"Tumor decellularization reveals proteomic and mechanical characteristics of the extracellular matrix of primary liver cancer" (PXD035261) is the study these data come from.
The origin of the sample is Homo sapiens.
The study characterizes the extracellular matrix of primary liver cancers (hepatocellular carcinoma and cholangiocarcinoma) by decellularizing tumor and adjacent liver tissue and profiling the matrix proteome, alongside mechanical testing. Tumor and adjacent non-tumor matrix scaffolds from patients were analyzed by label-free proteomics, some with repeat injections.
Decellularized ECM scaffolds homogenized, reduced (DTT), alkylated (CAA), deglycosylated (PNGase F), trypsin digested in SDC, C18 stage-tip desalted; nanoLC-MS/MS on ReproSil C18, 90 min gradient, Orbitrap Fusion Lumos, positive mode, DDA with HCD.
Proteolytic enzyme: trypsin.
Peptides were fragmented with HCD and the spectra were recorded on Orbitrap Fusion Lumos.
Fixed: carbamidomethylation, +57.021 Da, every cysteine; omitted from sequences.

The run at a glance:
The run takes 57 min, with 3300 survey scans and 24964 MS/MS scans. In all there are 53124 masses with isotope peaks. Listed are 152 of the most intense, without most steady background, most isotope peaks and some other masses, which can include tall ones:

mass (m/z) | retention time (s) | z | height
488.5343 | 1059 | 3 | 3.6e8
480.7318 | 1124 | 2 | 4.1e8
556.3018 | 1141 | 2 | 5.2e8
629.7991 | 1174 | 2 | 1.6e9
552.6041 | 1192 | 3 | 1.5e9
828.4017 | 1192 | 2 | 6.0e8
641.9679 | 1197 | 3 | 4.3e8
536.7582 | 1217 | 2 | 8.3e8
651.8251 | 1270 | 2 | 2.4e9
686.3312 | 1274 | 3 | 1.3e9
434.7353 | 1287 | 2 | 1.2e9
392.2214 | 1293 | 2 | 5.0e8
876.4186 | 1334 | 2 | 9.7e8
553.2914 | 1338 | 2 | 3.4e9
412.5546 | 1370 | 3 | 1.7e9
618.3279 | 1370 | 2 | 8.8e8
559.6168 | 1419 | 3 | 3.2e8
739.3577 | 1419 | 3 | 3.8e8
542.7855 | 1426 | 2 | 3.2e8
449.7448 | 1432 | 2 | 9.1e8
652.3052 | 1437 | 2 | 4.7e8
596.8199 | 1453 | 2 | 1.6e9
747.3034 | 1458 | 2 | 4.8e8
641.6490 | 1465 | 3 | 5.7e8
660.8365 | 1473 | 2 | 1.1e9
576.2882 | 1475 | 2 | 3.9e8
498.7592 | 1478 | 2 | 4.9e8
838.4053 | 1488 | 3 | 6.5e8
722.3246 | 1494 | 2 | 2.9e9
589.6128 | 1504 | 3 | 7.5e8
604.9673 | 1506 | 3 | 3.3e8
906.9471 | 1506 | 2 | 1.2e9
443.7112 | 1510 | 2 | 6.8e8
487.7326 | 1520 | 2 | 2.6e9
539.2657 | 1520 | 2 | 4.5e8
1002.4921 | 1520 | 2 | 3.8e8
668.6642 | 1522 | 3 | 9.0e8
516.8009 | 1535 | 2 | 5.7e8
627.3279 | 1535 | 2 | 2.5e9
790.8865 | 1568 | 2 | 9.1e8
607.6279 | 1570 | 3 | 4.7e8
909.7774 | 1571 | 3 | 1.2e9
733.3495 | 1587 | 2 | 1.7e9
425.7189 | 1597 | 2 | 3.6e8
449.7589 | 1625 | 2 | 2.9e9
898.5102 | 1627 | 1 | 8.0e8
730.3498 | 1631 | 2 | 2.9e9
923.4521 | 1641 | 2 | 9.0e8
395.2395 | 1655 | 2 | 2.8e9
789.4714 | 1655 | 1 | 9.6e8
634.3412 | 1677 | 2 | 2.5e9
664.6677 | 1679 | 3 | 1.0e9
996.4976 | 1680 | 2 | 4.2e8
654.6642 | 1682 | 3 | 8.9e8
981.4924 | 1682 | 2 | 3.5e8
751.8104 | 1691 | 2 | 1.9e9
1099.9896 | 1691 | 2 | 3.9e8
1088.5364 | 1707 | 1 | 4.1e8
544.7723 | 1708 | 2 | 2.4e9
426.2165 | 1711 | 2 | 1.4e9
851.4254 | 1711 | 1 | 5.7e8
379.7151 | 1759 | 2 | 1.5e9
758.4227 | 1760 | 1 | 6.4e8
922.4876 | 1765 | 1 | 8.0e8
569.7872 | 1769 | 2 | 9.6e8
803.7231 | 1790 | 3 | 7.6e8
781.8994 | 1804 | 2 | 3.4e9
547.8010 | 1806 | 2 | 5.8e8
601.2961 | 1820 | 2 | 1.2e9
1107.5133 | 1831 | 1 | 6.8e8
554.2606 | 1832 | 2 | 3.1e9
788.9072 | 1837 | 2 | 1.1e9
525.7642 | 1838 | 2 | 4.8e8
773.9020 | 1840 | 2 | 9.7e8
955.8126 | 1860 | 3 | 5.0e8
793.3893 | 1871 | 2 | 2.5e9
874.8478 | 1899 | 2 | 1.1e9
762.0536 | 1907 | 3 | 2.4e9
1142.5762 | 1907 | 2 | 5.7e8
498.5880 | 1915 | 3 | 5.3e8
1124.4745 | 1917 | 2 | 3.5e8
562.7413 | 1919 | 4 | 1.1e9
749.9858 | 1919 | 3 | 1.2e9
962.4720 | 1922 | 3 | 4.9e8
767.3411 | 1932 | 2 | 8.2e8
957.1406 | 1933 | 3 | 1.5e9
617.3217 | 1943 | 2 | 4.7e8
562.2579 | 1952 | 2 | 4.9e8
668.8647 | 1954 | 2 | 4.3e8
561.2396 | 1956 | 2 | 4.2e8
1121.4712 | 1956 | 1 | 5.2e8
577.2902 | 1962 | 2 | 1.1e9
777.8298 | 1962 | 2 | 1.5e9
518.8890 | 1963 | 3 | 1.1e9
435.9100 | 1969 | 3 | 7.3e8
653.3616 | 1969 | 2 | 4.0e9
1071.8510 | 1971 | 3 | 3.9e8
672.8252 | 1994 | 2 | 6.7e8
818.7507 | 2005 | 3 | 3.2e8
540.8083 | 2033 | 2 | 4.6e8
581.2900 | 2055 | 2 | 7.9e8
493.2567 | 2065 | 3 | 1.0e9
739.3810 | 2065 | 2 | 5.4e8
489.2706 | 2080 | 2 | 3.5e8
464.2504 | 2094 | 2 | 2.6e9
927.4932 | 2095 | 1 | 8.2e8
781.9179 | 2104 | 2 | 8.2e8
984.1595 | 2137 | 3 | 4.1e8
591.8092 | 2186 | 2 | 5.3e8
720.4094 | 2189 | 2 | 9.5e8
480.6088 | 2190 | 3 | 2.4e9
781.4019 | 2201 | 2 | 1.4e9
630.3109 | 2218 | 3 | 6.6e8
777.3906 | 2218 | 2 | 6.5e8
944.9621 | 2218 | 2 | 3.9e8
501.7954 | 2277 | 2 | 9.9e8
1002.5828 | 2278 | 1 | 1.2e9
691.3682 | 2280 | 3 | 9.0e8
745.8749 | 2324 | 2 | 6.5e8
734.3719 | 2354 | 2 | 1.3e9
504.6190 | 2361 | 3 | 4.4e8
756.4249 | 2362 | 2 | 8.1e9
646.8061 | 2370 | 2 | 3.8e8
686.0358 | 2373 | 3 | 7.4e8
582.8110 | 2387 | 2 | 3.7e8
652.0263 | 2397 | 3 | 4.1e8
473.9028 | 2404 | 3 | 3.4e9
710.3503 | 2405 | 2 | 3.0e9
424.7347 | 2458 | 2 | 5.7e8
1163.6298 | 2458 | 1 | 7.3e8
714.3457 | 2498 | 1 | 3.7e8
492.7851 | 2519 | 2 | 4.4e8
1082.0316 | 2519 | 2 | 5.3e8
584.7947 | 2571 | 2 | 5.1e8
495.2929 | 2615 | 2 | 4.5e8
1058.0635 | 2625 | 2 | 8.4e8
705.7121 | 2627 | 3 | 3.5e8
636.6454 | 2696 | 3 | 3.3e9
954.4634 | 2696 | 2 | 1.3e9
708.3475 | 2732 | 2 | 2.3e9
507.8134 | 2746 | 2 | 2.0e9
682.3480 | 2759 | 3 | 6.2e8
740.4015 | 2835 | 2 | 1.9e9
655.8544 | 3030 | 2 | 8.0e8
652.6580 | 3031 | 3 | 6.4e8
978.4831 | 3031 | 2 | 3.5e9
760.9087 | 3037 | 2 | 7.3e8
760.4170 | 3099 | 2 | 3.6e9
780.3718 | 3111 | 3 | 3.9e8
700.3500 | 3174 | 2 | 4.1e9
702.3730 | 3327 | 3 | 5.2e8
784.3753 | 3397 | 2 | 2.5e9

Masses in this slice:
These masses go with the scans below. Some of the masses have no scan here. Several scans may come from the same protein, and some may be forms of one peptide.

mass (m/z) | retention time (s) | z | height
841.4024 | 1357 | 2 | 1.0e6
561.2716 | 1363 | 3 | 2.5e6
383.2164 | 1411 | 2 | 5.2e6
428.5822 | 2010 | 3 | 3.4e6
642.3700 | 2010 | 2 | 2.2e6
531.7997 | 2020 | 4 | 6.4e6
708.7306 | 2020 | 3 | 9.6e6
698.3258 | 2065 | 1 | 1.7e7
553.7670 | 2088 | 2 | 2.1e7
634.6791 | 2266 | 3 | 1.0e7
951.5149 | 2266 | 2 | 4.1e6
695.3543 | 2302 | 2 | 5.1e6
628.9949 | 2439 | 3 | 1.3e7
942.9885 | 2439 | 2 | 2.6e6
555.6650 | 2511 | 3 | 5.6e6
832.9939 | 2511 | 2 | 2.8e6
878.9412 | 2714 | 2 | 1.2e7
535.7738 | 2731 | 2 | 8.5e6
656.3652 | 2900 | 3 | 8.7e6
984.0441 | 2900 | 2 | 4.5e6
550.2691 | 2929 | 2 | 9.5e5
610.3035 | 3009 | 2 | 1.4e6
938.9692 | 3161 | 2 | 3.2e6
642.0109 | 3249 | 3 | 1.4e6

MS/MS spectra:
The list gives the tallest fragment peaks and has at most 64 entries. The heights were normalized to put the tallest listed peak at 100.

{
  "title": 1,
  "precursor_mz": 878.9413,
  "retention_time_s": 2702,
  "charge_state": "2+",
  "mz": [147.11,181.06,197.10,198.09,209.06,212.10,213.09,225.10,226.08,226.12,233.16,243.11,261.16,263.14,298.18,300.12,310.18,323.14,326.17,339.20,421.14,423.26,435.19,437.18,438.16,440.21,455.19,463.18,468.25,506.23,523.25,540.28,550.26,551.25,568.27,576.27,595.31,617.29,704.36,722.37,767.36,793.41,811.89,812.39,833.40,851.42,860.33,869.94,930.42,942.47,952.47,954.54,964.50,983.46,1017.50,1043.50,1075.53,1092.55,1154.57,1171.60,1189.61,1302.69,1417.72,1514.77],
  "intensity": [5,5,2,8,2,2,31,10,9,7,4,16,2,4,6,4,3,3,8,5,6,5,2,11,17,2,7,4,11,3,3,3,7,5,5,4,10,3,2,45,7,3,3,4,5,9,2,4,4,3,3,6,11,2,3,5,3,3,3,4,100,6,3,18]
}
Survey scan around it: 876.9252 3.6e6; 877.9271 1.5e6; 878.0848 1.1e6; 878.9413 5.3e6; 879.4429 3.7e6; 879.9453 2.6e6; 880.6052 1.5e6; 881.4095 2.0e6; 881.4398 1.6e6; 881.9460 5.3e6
Matched peaks:
y1 +K: 147.11
y3 +YL: 423.26
y6 +PSD: 722.37
y7 +E: 851.42
y8 +L: 964.50
y9 +Q: 1092.55
y10 +P: 1189.61
y10 2+: 595.31
y11 +I: 1302.69
y12 +D: 1417.72
y13 +P: 1514.77
b2 +QN: 243.11
b4 +PD: 455.19
b5 +I: 568.27
y6-H2O: 704.36
y7-H2O: 833.40
y9-NH3: 1075.53
y10-H2O: 1171.60
b2-H2O: 225.10
b2-NH3: 226.08
b3-NH3: 323.14
b4-H2O: 437.18
b4-NH3: 438.16
b5-H2O: 550.26
b5-NH3: 551.25
b9-H2O: 1017.50
a5: 540.28
precursor-H2O 2+: 869.94
internal NP: 212.10
internal PD: 213.09
internal PQ: 226.12
internal PSD: 300.12
internal PDI: 326.17
internal IPQ: 339.20
internal NPDI: 440.21
internal PSDY: 463.18
internal PQLE: 468.25
internal PSDYL: 576.27
Suggested sequence: QNPDIPQLEPSDYLK
Confidence: 99%
Source protein: Peroxisomal bifunctional enzyme (EHHADH, Q08426)

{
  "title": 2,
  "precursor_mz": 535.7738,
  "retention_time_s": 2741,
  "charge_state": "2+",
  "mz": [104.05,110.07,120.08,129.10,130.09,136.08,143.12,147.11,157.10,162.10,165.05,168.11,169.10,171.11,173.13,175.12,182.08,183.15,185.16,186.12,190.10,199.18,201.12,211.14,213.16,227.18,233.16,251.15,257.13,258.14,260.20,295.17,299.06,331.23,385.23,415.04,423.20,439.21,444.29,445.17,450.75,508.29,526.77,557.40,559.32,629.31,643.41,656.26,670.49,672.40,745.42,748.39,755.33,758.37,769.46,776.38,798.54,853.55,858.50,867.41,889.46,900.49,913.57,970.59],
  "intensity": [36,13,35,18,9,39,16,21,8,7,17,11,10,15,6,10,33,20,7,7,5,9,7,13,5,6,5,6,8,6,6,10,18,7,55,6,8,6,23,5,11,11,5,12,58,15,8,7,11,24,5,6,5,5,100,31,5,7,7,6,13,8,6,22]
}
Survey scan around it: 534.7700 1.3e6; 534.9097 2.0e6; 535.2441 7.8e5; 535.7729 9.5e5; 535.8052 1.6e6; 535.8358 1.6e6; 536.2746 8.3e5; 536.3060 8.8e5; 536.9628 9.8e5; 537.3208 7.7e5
Matched peaks:
y1 +Y: 182.08
y2 +L: 295.17
b2 +KE: 258.14
b5 +EEL: 629.31
b6 +F: 776.38
b7 +L: 889.46
b6-H2O: 758.37
a6: 748.39
precursor-H2O 2+: 526.77
imm. F: 120.08
imm. Y: 136.08
Suggested sequence: KEEELFLY
Confidence: 95%
Source protein: Peroxisomal bifunctional enzyme (EHHADH, Q08426)

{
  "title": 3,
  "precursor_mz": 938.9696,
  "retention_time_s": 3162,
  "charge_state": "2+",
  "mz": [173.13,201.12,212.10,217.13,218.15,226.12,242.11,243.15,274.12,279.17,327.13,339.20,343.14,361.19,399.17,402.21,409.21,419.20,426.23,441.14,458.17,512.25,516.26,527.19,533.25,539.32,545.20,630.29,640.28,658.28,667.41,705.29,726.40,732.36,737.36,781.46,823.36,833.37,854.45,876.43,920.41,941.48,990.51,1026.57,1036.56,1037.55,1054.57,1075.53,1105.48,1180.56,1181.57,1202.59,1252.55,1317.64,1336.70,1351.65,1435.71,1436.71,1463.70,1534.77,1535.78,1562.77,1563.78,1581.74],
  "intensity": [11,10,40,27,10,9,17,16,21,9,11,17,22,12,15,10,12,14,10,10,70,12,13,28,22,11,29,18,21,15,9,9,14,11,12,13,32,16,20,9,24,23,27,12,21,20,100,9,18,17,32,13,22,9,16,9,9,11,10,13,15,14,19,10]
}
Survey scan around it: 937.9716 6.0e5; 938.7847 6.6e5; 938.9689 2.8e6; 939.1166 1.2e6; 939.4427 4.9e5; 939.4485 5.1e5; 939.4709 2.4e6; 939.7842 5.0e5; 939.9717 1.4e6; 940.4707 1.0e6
Matched peaks:
y2 +IF: 279.17
y7: 823.36
b2 +LC: 274.12
b4 +NK: 516.26
b6 +PI: 726.40
b7 +Q: 854.45
b8 +S: 941.48
b9 +L: 1054.57
b9-H2O: 1036.56
b9-NH3: 1037.55
b14-NH3: 1581.74
a9: 1026.57
internal PIQ: 339.20
internal PNM: 343.14
internal PIQS: 426.23
internal PNMD: 458.17
internal PIQSL: 539.32
internal PNMDS: 545.20
internal PNMDSI: 658.28
Suggested sequence: LCNKPIQSLPNMDSIF
Confidence: 90%
Source protein: Peroxisomal bifunctional enzyme (EHHADH, Q08426)

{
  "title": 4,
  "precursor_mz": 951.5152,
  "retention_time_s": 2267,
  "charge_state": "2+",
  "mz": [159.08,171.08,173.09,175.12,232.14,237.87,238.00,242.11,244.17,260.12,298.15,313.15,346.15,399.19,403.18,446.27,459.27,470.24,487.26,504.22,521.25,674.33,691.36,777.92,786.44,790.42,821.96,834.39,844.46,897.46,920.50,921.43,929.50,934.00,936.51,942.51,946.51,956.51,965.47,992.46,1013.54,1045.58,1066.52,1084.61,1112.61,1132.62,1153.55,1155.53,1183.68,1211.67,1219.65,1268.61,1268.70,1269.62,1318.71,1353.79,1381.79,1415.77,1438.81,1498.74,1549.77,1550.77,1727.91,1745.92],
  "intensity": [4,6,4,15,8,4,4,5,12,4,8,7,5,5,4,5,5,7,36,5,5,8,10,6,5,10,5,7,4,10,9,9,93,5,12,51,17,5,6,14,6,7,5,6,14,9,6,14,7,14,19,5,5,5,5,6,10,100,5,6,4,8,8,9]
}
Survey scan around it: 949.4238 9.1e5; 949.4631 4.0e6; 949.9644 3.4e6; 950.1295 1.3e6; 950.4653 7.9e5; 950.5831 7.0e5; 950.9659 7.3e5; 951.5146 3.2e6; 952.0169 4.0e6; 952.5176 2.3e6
Matched peaks:
y1 +R: 175.12
y2 +G: 232.14
y5 +GTM: 521.25
y7 +GL: 691.36
y8 +V: 790.42
y10 +GV: 946.51
y11 +V: 1045.58
y12 +S: 1132.62
y13 +S: 1219.65
y14 +V: 1318.71
y15 +P: 1415.77
y16 2+ +R: 786.44
y17 2+ +A: 821.96
b2 +TA: 173.09
b3 +S: 260.12
b5 +AR: 487.26
b10: 956.51
b11 +G: 1013.54
b12 +V: 1112.61
b13 +V: 1211.67
b14 +G: 1268.70
b15 +L: 1381.79
b16 +G: 1438.81
b19 +TMG: 1727.91
y3-NH3: 346.15
y5-NH3: 504.22
y7-NH3: 674.33
y16-NH3 2+: 777.92
b3-H2O: 242.11
b4-H2O: 313.15
b5-NH3: 470.24
a5: 459.27
a12: 1084.61
a13: 1183.68
a15: 1353.79
precursor-H2O 2+: 942.51
internal AS: 159.08
Suggested sequence: TASARPVSSVGVVGLGTMGR
Confidence: 99%
Source protein: Peroxisomal bifunctional enzyme (EHHADH, Q08426)

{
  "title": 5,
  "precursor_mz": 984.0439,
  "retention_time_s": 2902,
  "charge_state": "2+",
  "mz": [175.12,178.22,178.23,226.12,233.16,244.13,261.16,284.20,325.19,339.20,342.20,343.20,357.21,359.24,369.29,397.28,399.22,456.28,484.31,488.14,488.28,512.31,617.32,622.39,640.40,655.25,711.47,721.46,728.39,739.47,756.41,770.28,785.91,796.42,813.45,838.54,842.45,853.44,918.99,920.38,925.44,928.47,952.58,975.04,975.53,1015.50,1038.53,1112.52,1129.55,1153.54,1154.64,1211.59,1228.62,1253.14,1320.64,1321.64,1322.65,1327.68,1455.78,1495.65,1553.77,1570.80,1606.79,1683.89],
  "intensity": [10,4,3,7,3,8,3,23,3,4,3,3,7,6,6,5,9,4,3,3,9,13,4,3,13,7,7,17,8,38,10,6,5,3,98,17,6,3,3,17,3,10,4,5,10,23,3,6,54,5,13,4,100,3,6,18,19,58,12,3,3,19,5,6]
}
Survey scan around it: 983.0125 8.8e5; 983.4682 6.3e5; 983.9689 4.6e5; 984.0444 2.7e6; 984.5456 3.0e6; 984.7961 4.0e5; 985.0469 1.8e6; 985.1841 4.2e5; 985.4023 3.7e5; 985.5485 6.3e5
Matched peaks:
y1 +R: 175.12
y3 +AI: 359.24
y4 +E: 488.28
y5 +E: 617.32
y7 +PV: 813.45
y8 +D: 928.47
y9 +S: 1015.50
y10 +N: 1129.55
y11 +V: 1228.62
y12 +V: 1327.68
y13 +K: 1455.78
y13 2+: 728.39
y14 +D: 1570.80
y14 2+: 785.91
y15 +L: 1683.89
y15 2+: 842.45
b3 +LGI: 284.20
b4 +L: 397.28
b5 +D: 512.31
b6 +K: 640.40
b7 +V: 739.47
b8 +V: 838.54
b9 +N: 952.58
b11 +SD: 1154.64
y7-NH3: 796.42
y10-NH3: 1112.52
y11-NH3: 1211.59
y14-NH3: 1553.77
y17-NH3 2+: 918.99
b6-H2O: 622.39
b7-H2O: 721.46
a4: 369.29
a5: 484.31
a7: 711.47
precursor-H2O 2+: 975.04
precursor-NH3 2+: 975.53
internal DK: 244.13
internal ILD: 342.20
internal DKV: 343.20
internal LDK: 357.21
internal GILD: 399.22
internal LDKV: 456.28
Suggested sequence: LGILDKVVNSDPVEEAIR
Confidence: 99%
Source protein: Peroxisomal bifunctional enzyme (EHHADH, Q08426)

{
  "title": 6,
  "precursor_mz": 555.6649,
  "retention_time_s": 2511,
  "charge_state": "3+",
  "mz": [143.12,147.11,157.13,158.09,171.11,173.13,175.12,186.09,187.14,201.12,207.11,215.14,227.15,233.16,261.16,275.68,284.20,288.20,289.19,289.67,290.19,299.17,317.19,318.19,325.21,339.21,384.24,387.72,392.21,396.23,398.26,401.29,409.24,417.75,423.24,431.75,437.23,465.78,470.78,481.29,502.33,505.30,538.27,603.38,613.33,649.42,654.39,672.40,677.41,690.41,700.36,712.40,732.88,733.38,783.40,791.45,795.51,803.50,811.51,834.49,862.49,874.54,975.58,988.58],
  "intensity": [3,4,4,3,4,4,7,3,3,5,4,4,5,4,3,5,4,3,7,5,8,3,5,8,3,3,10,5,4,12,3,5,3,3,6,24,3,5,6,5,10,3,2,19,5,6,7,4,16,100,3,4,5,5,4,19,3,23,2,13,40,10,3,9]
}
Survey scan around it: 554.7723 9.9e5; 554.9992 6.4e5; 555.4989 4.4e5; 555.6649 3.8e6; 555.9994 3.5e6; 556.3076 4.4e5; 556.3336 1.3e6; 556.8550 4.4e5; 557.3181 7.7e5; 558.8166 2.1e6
Matched peaks:
y1 +R: 175.12
y2 +L: 288.20
y3 +L: 401.29
y4 +T: 502.33
y5 +T: 603.38
y6 +S: 690.41
y7 +I: 803.50
y8 +A: 874.54
y9 +N: 988.58
b3 +LRN: 384.24
b4 +P: 481.29
b5 2+ +P: 289.67
b6 +V: 677.41
b6 2+: 339.21
b7 +N: 791.45
b7 2+: 396.23
b8 +A: 862.49
b8 2+: 431.75
b9 +I: 975.58
y1-NH3: 158.09
y6-H2O: 672.40
b7-NH3 2+: 387.72
b8-NH3 2+: 423.24
a6: 649.42
a8: 834.49
internal IS-CO: 173.13
internal NA: 186.09
internal TL-CO: 187.14
internal IS: 201.12
internal TL: 215.14
internal NAI: 299.17
Suggested sequence: LRNPPVNAISTTLLR
Confidence: 99%
Source protein: Peroxisomal bifunctional enzyme (EHHADH, Q08426)

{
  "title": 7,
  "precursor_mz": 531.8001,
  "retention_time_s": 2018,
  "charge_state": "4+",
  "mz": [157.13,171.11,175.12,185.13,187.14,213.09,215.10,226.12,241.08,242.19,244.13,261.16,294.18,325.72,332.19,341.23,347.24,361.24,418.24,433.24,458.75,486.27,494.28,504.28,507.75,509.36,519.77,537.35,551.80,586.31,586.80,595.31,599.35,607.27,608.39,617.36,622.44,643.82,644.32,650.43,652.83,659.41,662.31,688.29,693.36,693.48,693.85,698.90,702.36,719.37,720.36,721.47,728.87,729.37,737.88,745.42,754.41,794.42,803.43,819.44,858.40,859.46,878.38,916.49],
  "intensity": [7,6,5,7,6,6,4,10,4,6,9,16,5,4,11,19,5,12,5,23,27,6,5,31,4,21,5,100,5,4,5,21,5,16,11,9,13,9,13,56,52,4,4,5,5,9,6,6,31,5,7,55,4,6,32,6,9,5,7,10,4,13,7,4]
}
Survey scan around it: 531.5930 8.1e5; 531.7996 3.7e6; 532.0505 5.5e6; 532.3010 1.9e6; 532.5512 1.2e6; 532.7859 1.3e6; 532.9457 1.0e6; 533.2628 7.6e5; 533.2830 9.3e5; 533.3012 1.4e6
Matched peaks:
y2 +NK: 261.16
y3 +A: 332.19
y4 +T: 433.24
y5 +A: 504.28
y6 +L: 617.36
y7 +Q: 745.42
y8 +N: 859.46
y9 2+ +K: 494.28
y10 2+ +D: 551.80
y11 2+ +S: 595.31
y12 2+ +D: 652.83
y13 2+ +V: 702.36
y14 2+ +A: 737.88
y15 2+ +I: 794.42
b3 +ARI: 341.23
b5 +PV: 537.35
b6 +I: 650.43
b6 2+: 325.72
b7 +A: 721.47
b7 2+: 361.24
b14 2+: 754.41
y2-NH3: 244.13
y5-H2O: 486.27
y6-H2O: 599.35
y11-H2O 2+: 586.31
y11-NH3 2+: 586.80
y12-H2O 2+: 643.82
y12-NH3 2+: 644.32
y13-H2O 2+: 693.36
y13-NH3 2+: 693.85
y14-H2O 2+: 728.87
y14-NH3 2+: 729.37
a5: 509.36
a6: 622.44
a7: 693.48
internal IA-CO: 157.13
internal AV: 171.11
internal IA: 185.13
internal VD: 215.10
Suggested sequence: ARIPVIAVDSDKNQLATANK
Confidence: 99%
Source protein: Peroxisomal bifunctional enzyme (EHHADH, Q08426)

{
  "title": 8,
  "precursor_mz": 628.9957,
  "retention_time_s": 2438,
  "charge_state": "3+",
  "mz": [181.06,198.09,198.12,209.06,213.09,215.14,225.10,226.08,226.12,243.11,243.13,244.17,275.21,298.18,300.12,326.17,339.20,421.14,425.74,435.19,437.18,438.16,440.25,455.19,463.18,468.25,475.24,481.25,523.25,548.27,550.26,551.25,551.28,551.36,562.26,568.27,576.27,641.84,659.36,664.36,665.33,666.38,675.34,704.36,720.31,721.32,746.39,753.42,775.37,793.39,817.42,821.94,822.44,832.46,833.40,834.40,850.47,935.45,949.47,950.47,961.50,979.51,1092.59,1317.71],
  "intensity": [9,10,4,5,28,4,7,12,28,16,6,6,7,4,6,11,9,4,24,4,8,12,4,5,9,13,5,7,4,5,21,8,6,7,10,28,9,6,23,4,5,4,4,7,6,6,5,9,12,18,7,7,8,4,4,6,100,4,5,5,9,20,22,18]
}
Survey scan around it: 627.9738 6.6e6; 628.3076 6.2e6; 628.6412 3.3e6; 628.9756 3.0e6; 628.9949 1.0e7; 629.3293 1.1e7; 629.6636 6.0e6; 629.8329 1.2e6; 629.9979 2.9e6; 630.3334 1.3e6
Relative to scan 1, the neutral mass is about 128.10 Da heavier. Recurring here: scan 1's b2, b4 and b5. Moved by the same mass: scan 1's y1 to 275.21 (y2 here), y3 to 551.36 (y4 here), y6 to 850.47 (y7 here), y7 to 979.51 (y8 here), y8 to 1092.59 (y9 here).
Matched peaks:
y2 +KK: 275.21
y4 +YL: 551.36
y5 +D: 666.38
y6 +S: 753.42
y7 +P: 850.47
y7 2+: 425.74
y8 +E: 979.51
y9 +L: 1092.59
y11 +PQ: 1317.71
y11 2+: 659.36
y14 2+ +PDI: 821.94
b2 +QN: 243.11
b4 +PD: 455.19
b5 +I: 568.27
b6 +P: 665.33
b7 +Q: 793.39
y7-H2O: 832.46
y8-H2O: 961.50
y8-H2O 2+: 481.25
b2-H2O: 225.10
b2-NH3: 226.08
b4-H2O: 437.18
b4-NH3: 438.16
b5-H2O: 550.26
b5-NH3: 551.25
b7-H2O: 775.37
internal PQ-CO: 198.12
internal PD: 213.09
internal LE-CO: 215.14
internal PQ: 226.12
internal LE: 243.13
internal PSD: 300.12
internal PDI: 326.17
internal IPQ: 339.20
internal PSDY: 463.18
internal PQLE: 468.25
internal PDIPQ: 551.28
internal PSDYL: 576.27
internal PDIPQL: 664.36
internal PSDYLK: 704.36
y14 2+ M+1: 822.44
Suggested sequence: QNPDIPQLEPSDYLKK
Confidence: 99%
Source protein: Peroxisomal bifunctional enzyme (EHHADH, Q08426)

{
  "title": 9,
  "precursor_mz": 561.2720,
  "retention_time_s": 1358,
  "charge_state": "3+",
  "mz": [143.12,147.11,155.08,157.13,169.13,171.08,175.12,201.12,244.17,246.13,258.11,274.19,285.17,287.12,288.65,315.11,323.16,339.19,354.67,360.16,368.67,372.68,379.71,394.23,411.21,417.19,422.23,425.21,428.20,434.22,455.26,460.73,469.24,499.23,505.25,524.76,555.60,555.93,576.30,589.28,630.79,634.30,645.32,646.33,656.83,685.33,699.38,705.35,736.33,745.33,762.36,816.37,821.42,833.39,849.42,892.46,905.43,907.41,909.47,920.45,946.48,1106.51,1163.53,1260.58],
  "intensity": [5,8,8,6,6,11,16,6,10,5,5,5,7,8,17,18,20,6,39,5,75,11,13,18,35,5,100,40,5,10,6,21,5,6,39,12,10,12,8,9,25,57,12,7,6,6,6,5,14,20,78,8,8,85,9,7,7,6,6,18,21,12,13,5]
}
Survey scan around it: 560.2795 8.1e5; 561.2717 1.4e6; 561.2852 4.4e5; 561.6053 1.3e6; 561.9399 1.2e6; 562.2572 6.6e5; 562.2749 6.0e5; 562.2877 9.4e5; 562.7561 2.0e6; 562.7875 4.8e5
Matched peaks:
y1 +R: 175.12
y2 +V: 274.19
y3 +C: 434.22
y4 +A: 505.25
y5 +E: 634.30
y6 +Q: 762.36
y7 +A: 833.39
y8 +L: 946.48
y9 +C: 1106.51
y10 +G: 1163.53
y11 +P: 1260.58
y11 2+: 630.79
b2 +RQ: 285.17
b3 +H: 422.23
b5 +PG: 576.30
b5 2+: 288.65
b6 +C: 736.33
b6 2+: 368.67
b7 +L: 849.42
b7 2+: 425.21
b8 +A: 920.45
b8 2+: 460.73
b9 2+ +Q: 524.76
b10 2+ +E: 589.28
y6-NH3: 745.33
y6-H2O 2+: 372.68
y7-NH3: 816.37
b6-NH3 2+: 360.16
a3: 394.23
a7: 821.42
a8: 892.46
precursor-NH3 3+: 555.60
internal PG: 155.08
internal QE: 258.11
internal PGC: 315.11
internal PGCL: 428.20
internal PGCLA: 499.23
precursor-NH3 3+ M+1: 555.93
Suggested sequence: RQHPGCLAQEACVR
Confidence: 99%
Source protein: Peroxisomal bifunctional enzyme (EHHADH, Q08426)

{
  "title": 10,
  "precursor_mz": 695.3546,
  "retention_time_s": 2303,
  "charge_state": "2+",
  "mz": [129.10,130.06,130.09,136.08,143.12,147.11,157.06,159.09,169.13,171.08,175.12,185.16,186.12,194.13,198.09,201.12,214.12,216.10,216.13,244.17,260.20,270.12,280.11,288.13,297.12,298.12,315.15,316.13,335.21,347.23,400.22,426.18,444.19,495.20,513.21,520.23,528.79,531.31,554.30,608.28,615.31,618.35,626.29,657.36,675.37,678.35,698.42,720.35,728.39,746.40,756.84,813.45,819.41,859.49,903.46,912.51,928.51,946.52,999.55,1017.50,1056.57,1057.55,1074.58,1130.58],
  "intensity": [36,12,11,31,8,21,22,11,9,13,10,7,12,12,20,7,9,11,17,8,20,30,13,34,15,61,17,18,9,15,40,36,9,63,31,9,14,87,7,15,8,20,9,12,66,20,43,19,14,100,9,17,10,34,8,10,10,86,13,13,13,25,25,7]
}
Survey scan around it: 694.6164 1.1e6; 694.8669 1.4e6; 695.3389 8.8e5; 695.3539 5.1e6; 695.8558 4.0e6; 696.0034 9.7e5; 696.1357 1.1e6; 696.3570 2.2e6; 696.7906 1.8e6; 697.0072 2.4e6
Matched peaks:
y2 +KL: 260.20
y3 +S: 347.23
y5 +PS: 531.31
y6 +S: 618.35
y7 +G: 675.37
y8 +A: 746.40
y9 +L: 859.49
y10 +S: 946.52
y11 +Q: 1074.58
b2 +EW: 316.13
b3 +Q: 444.19
y7-H2O: 657.36
y8-H2O: 728.39
y10-H2O: 928.51
y11-H2O: 1056.57
y11-NH3: 1057.55
y11-H2O 2+: 528.79
b2-H2O: 298.12
b3-H2O: 426.18
b4-H2O: 513.21
b5-H2O: 626.29
a2: 288.13
internal QS-H2O: 198.09
internal SL: 201.12
internal QS: 216.10
internal SK: 216.13
internal WQ: 315.15
internal QSLA: 400.22
imm. W: 159.09
Suggested sequence: EWQSLAGSPSSKL
Confidence: 99%
Source protein: Peroxisomal bifunctional enzyme (EHHADH, Q08426)

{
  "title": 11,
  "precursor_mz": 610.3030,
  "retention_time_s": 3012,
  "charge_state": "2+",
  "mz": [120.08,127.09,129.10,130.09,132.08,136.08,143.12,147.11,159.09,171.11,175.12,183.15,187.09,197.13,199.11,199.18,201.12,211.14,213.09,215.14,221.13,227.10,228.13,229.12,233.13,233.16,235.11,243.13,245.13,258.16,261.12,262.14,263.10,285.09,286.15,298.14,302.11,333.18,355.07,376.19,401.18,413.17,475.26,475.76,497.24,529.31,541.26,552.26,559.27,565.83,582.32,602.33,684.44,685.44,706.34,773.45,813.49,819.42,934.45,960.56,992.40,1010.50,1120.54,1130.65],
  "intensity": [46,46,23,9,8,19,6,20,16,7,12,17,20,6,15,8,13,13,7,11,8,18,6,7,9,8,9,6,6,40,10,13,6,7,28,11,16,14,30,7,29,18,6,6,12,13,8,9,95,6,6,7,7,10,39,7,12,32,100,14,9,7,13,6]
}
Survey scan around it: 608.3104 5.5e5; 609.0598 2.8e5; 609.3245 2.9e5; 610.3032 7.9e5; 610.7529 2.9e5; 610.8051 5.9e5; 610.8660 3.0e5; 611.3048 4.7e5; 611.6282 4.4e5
Matched peaks:
y1 +K: 147.11
y2 +D: 262.14
y3 +A: 333.18
y5 +PE: 559.27
y6 +F: 706.34
y7 +L: 819.42
y8 +D: 934.45
y9 +W: 1120.54
b2 +VW: 286.15
b3 +D: 401.18
y1-H2O: 129.10
y1-NH3: 130.09
y5-H2O: 541.26
y9-NH3 2+: 552.26
a2: 258.16
internal PE-CO: 199.11
internal DL-CO: 201.12
internal PE: 227.10
internal DL: 229.12
internal FP: 245.13
internal PEA: 298.14
internal WD: 302.11
internal DLF: 376.19
internal PEAD: 413.17
imm. F: 120.08
imm. W: 159.09
Suggested sequence: VWDLFPEADK
Confidence: 99%
Source protein: Eukaryotic translation initiation factor 3 subunit C-like protein (EIF3CL, B5ME19) (or a close relative)

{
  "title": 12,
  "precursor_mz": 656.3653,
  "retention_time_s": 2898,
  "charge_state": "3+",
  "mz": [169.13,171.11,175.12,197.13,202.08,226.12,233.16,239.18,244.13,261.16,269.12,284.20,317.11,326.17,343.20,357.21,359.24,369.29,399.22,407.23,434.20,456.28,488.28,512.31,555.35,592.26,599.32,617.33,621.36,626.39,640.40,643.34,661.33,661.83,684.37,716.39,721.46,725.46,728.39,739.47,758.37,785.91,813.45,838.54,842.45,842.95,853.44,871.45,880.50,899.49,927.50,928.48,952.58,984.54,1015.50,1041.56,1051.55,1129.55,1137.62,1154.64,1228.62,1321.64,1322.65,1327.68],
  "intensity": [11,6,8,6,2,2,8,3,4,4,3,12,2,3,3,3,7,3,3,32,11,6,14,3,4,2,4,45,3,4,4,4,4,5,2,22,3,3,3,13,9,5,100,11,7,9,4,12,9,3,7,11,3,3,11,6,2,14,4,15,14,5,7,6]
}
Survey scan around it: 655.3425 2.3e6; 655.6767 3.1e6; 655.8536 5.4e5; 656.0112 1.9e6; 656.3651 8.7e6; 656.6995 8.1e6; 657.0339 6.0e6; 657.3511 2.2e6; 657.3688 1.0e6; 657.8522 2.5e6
The same neutral mass as scan 5, at another charge and at about the same time. The peaks in common include that scan's y8, y9, y10, y11, y12, y13 2+, y14 2+ and y15 2+.
Matched peaks:
y1 +R: 175.12
y3 +AI: 359.24
y4 +E: 488.28
y5 +E: 617.33
y6 +V: 716.39
y7 +P: 813.45
y7 2+: 407.23
y8 +D: 928.48
y9 +S: 1015.50
y10 +N: 1129.55
y11 +V: 1228.62
y12 +V: 1327.68
y13 2+ +K: 728.39
y14 2+ +D: 785.91
y15 2+ +L: 842.45
y17 2+ +GI: 927.50
b2 +LG: 171.11
b3 +I: 284.20
b5 +LD: 512.31
b6 +K: 640.40
b7 +V: 739.47
b8 +V: 838.54
b9 +N: 952.58
b11 +SD: 1154.64
y5-H2O: 599.32
b7-H2O: 721.46
b11-NH3: 1137.62
internal PV-CO: 169.13
internal PV: 197.13
internal NS: 202.08
internal DK: 244.13
internal NSD: 317.11
internal PVE: 326.17
internal DKV: 343.20
internal LDK: 357.21
internal GILD: 399.22
internal LDKV: 456.28
y15 2+ M+1: 842.95
Suggested sequence: LGILDKVVNSDPVEEAIR
Confidence: 99%
Source protein: Peroxisomal bifunctional enzyme (EHHADH, Q08426)

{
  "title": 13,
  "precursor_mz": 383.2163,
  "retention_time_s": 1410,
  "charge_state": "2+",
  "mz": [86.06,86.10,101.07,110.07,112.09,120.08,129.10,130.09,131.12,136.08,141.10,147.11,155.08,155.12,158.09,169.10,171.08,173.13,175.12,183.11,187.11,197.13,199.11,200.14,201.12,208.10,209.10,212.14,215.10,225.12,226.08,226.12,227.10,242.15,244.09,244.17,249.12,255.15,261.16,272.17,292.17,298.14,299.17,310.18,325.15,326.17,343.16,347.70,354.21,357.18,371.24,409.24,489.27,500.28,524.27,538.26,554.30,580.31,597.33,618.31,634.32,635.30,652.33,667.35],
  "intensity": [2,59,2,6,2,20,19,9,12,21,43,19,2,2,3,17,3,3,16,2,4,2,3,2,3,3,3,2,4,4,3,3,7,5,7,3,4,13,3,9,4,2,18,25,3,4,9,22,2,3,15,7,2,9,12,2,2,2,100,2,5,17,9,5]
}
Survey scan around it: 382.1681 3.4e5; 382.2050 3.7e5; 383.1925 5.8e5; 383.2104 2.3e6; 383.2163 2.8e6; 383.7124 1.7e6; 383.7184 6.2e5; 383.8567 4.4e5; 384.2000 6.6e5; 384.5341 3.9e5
Matched peaks:
y1 +R: 175.12
y2 +P: 272.17
y3 +V: 371.24
y4 +E: 500.28
y5 +P: 597.33
y5 2+: 299.17
y6 2+ +P: 347.70
b2 +AP: 169.10
y1-NH3: 158.09
y2-NH3: 255.15
y3-NH3: 354.21
y5-NH3: 580.31
a2: 141.10
internal VP: 197.13
internal PE-CO: 199.11
internal PE: 227.10
internal PEV: 326.17
imm. R-NH3: 112.09
Suggested sequence: APPEVPR
Confidence: 99%
Source protein: Aldo-keto reductase family 1 member C3 (AKR1C3, P42330) (or a close relative)

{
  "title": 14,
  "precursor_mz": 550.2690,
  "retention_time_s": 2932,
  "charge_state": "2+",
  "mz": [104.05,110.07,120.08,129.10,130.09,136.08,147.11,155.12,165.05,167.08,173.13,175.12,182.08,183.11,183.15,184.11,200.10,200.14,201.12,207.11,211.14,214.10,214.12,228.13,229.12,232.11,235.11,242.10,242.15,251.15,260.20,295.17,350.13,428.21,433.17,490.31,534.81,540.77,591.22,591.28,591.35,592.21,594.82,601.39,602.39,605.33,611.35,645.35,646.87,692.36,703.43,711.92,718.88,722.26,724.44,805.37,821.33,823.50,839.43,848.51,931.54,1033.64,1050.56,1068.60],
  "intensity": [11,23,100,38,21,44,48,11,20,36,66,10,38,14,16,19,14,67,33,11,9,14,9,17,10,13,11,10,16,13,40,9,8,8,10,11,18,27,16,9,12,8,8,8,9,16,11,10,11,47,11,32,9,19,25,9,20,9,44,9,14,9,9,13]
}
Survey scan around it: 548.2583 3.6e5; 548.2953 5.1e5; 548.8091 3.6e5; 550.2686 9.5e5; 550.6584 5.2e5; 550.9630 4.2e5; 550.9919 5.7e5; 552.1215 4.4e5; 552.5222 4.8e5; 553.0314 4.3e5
Matched peaks:
y1 +Y: 182.08
y2 +L: 295.17
b2 +AQ: 200.10
b4 +LD: 428.21
b5 +Y: 591.28
b7 +VD: 805.37
imm. Y: 136.08
Suggested sequence: AQLDYVDLY
Confidence: 80%
Source protein: Aldo-keto reductase family 1 member C3 (AKR1C3, P42330), if the peptide is right

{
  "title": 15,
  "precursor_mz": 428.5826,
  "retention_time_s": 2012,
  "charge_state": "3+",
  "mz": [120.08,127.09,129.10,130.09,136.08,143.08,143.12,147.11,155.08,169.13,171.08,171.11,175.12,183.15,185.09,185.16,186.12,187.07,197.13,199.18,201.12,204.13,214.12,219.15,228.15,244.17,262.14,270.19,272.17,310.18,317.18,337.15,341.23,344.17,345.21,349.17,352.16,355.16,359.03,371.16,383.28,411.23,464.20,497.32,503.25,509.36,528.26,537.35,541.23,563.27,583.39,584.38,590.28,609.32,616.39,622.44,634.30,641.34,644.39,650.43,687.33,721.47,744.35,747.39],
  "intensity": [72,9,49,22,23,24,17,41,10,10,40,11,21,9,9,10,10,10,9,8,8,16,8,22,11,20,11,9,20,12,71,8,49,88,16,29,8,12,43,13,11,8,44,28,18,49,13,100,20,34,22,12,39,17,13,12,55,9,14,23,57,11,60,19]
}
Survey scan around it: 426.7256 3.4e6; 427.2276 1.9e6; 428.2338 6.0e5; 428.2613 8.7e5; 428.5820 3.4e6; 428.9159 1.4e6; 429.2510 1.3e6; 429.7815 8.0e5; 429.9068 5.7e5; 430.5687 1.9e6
Against scan 7, the neutral mass is about 840.45 Da lighter. Shared peaks include that scan's b3, b5, b6 and b7.
Matched peaks:
y1 +K: 147.11
y2 +D: 262.14
y3 +S: 349.17
y4 +D: 464.20
y5 +V: 563.27
y6 +A: 634.30
y7 +I: 747.39
b2 +AR: 228.15
b3 +I: 341.23
b5 +PV: 537.35
b6 +I: 650.43
b7 +A: 721.47
y1-H2O: 129.10
y1-NH3: 130.09
a5: 509.36
a6: 622.44
Suggested sequence: ARIPVIAVDSDK
Confidence: 99%
Source protein: Peroxisomal bifunctional enzyme (EHHADH, Q08426)

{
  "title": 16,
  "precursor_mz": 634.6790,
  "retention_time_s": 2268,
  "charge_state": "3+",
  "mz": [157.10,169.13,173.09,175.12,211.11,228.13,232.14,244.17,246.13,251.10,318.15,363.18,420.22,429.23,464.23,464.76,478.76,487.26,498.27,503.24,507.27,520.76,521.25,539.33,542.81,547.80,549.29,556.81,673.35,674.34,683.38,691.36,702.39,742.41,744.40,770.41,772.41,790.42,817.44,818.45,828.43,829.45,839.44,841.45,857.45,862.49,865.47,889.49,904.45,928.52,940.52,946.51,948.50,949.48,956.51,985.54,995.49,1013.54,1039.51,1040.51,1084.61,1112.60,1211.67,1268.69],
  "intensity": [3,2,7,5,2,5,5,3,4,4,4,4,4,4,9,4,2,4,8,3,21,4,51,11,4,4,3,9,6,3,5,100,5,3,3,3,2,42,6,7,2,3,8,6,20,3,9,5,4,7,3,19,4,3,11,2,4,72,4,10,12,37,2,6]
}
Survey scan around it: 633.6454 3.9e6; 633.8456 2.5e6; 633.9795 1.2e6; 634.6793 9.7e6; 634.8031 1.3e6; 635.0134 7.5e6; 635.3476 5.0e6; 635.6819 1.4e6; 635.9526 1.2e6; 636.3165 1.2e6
The same neutral mass as scan 4, at another charge and at about the same time. Shared peaks include scan 4's b13, b14, y1, y2, y5, y7, y8 and y10.
Matched peaks:
y1 +R: 175.12
y2 +G: 232.14
y3 +M: 363.18
y4 +T: 464.23
y5 +G: 521.25
y7 +GL: 691.36
y8 +V: 790.42
y9 +V: 889.49
y10 +G: 946.51
y18 2+: 865.47
b2 +TA: 173.09
b5 +SAR: 487.26
b7 +PV: 683.38
b8 +S: 770.41
b9 +S: 857.45
b9 2+: 429.23
b10 +V: 956.51
b10 2+: 478.76
b11 +G: 1013.54
b11 2+: 507.27
b12 +V: 1112.60
b12 2+: 556.81
b13 +V: 1211.67
b14 +G: 1268.69
y5-H2O: 503.24
y7-H2O: 673.35
y7-NH3: 674.34
y8-H2O: 772.41
b9-H2O: 839.44
b9-H2O 2+: 420.22
b11-H2O 2+: 498.27
b12-H2O 2+: 547.80
a9: 829.45
a10: 928.52
a11: 985.54
a12: 1084.61
internal VG: 157.10
internal GLG: 228.13
Suggested sequence: TASARPVSSVGVVGLGTMGR
Confidence: 99%
Source protein: Peroxisomal bifunctional enzyme (EHHADH, Q08426)

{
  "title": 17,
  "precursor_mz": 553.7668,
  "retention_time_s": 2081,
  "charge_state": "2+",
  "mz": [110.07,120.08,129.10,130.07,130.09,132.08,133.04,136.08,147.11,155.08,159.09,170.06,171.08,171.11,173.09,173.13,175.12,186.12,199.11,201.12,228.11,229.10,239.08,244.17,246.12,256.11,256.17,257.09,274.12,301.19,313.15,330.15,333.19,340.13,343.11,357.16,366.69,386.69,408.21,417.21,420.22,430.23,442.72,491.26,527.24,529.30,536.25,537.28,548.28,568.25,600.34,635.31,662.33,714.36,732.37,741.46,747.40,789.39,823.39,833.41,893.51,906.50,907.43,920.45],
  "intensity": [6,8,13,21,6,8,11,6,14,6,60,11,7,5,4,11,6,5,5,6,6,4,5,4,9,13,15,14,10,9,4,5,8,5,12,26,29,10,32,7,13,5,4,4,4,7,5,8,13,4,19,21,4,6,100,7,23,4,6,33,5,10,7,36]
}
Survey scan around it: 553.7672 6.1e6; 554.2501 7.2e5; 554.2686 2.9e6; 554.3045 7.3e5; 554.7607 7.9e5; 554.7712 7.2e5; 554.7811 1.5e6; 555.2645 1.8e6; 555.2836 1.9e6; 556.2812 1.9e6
Matched peaks:
y1 +K: 147.11
y2 +W: 333.19
y3 +S: 420.22
y4 +A: 491.26
y5 +G: 548.28
y6 +S: 635.31
y7 +P: 732.37
y7 2+: 366.69
y8 +T: 833.41
y8 2+: 417.21
y9 +S: 920.45
b2 +WS: 274.12
y1-H2O: 129.10
y1-NH3: 130.09
y7-H2O: 714.36
y8-H2O 2+: 408.21
b2-H2O: 256.11
b3-H2O: 357.16
a2: 246.12
internal TP-CO: 171.11
internal TP: 199.11
internal PSGA: 313.15
imm. W: 159.09
Suggested sequence: WSTPSGASWK
Confidence: 99%
Source protein: Peroxisomal bifunctional enzyme (EHHADH, Q08426)
Probable second peptide in the scan: EACFAVEGPK/2 at m/z 554.26, with y2 244.17, y3 301.19, y4 430.23, y5 529.30, y6 600.34, y7 747.40, y8 907.43

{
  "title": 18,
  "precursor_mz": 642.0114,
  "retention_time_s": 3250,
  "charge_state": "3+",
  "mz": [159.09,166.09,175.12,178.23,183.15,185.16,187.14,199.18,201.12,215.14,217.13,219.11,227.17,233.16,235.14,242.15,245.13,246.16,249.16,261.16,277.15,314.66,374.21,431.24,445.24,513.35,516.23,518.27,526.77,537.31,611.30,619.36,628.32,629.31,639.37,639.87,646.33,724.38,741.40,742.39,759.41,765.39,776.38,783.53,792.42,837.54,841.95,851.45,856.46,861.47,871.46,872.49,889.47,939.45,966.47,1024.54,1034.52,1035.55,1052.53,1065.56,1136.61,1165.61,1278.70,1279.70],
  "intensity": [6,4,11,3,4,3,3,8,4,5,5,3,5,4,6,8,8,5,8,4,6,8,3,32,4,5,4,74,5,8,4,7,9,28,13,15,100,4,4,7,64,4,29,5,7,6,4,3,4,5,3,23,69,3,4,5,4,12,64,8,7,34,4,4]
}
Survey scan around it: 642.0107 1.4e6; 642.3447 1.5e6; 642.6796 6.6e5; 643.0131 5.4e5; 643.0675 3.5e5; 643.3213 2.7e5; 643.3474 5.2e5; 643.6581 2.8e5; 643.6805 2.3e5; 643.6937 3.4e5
Relative to scan 2, the neutral mass is about 853.48 Da heavier. Recurring here: scan 2's b6 and b7. Shifted by that mass: that scan's y1 to 1035.55 (y9 here).
Matched peaks:
y1 +R: 175.12
y2 +A: 246.16
y3 +Q: 374.21
y4 +G: 431.24
y5 +S: 518.27
y6 +Q: 646.33
y7 +L: 759.41
y8 +L: 872.49
y9 +Y: 1035.55
b4: 516.23
b6 +LF: 776.38
b7 +L: 889.47
b7 2+: 445.24
b8 +Y: 1052.53
b8 2+: 526.77
b9 +L: 1165.61
b10 +L: 1278.70
y6-H2O: 628.32
y6-H2O 2+: 314.66
y7-H2O: 741.40
y7-NH3: 742.39
b5-H2O: 611.30
b7-H2O: 871.46
b8-H2O: 1034.52
a7: 861.47
a8: 1024.54
internal LL-CO: 199.18
internal LL: 227.17
internal LF-CO: 233.16
internal LQ: 242.15
internal LY-CO: 249.16
internal LF: 261.16
internal LY: 277.15
b10 M+1: 1279.70
Suggested sequence: KEEELFLYLLQSGQAR
Confidence: 99%
Source protein: Peroxisomal bifunctional enzyme (EHHADH, Q08426)

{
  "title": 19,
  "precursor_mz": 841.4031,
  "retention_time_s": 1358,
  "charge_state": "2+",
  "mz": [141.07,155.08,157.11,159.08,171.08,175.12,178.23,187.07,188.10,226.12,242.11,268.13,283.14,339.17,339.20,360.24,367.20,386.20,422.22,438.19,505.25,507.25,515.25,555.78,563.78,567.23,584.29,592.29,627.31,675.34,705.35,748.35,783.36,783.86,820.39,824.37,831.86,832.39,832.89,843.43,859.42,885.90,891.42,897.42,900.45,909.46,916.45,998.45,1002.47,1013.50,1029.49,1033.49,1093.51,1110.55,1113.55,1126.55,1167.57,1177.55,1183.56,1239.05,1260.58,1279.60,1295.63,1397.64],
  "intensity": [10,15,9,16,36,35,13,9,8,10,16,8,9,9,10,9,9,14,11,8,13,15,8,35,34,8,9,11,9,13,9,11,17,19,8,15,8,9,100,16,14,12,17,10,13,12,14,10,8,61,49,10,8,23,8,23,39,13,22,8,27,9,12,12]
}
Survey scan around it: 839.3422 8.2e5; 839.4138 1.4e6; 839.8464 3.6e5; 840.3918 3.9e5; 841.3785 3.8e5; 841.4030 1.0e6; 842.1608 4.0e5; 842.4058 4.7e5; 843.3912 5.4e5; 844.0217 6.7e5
Same neutral mass as scan 9, in a different charge state and at about the same time. Recurring here: scan 9's b3, y1, y4 and y11.
Matched peaks:
y1 +R: 175.12
y4 +ACV: 505.25
y11: 1260.58
y12 +H: 1397.64
b3 +RQH: 422.22
b10: 1177.55
y1-H2O: 157.11
precursor-H2O 2+: 832.39
precursor-NH3 2+: 832.89
Suggested sequence: RQHPGCLAQEACVR
Confidence: 90%
Source protein: Peroxisomal bifunctional enzyme (EHHADH, Q08426)

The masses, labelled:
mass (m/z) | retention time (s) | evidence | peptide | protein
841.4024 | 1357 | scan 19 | RQHPGCLAQEACVR | EHHADH
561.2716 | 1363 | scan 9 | RQHPGCLAQEACVR | EHHADH
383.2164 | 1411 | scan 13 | APPEVPR | AKR1C3 (or a close relative)
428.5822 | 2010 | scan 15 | ARIPVIAVDSDK | EHHADH
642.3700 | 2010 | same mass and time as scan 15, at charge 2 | ARIPVIAVDSDK | EHHADH
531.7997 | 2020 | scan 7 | ARIPVIAVDSDKNQLATANK | EHHADH
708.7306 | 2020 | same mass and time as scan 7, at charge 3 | ARIPVIAVDSDKNQLATANK | EHHADH
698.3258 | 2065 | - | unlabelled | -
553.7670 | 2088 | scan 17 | WSTPSGASWK | EHHADH
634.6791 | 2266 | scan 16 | TASARPVSSVGVVGLGTMGR | EHHADH
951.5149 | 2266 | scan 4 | TASARPVSSVGVVGLGTMGR | EHHADH
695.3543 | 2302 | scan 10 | EWQSLAGSPSSKL | EHHADH
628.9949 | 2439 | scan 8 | QNPDIPQLEPSDYLKK | EHHADH
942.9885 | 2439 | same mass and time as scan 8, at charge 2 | QNPDIPQLEPSDYLKK | EHHADH
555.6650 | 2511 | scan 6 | LRNPPVNAISTTLLR | EHHADH
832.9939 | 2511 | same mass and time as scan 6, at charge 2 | LRNPPVNAISTTLLR | EHHADH
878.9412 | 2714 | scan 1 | QNPDIPQLEPSDYLK | EHHADH
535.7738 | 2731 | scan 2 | KEEELFLY | EHHADH
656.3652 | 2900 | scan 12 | LGILDKVVNSDPVEEAIR | EHHADH
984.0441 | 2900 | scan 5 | LGILDKVVNSDPVEEAIR | EHHADH
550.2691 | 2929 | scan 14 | AQLDYVDLY (uncertain) | AKR1C3, if the peptide is right
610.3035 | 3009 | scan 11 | VWDLFPEADK | EIF3CL (or a close relative)
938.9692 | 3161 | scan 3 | LCNKPIQSLPNMDSIF | EHHADH
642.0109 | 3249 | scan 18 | KEEELFLYLLQSGQAR | EHHADH

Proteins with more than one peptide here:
- Scans 1, 2, 3, 4, 5, 6, 7, 8, 9, 10, 12, 15, 16, 17, 18 and 19: 13 peptides of Peroxisomal bifunctional enzyme (EHHADH, Q08426). These scans cover residues 16-30, 166-183, 198-213, 222-235, 251-266, 281-310, 319-338, 685-700 and 711-723 of its 723 residues.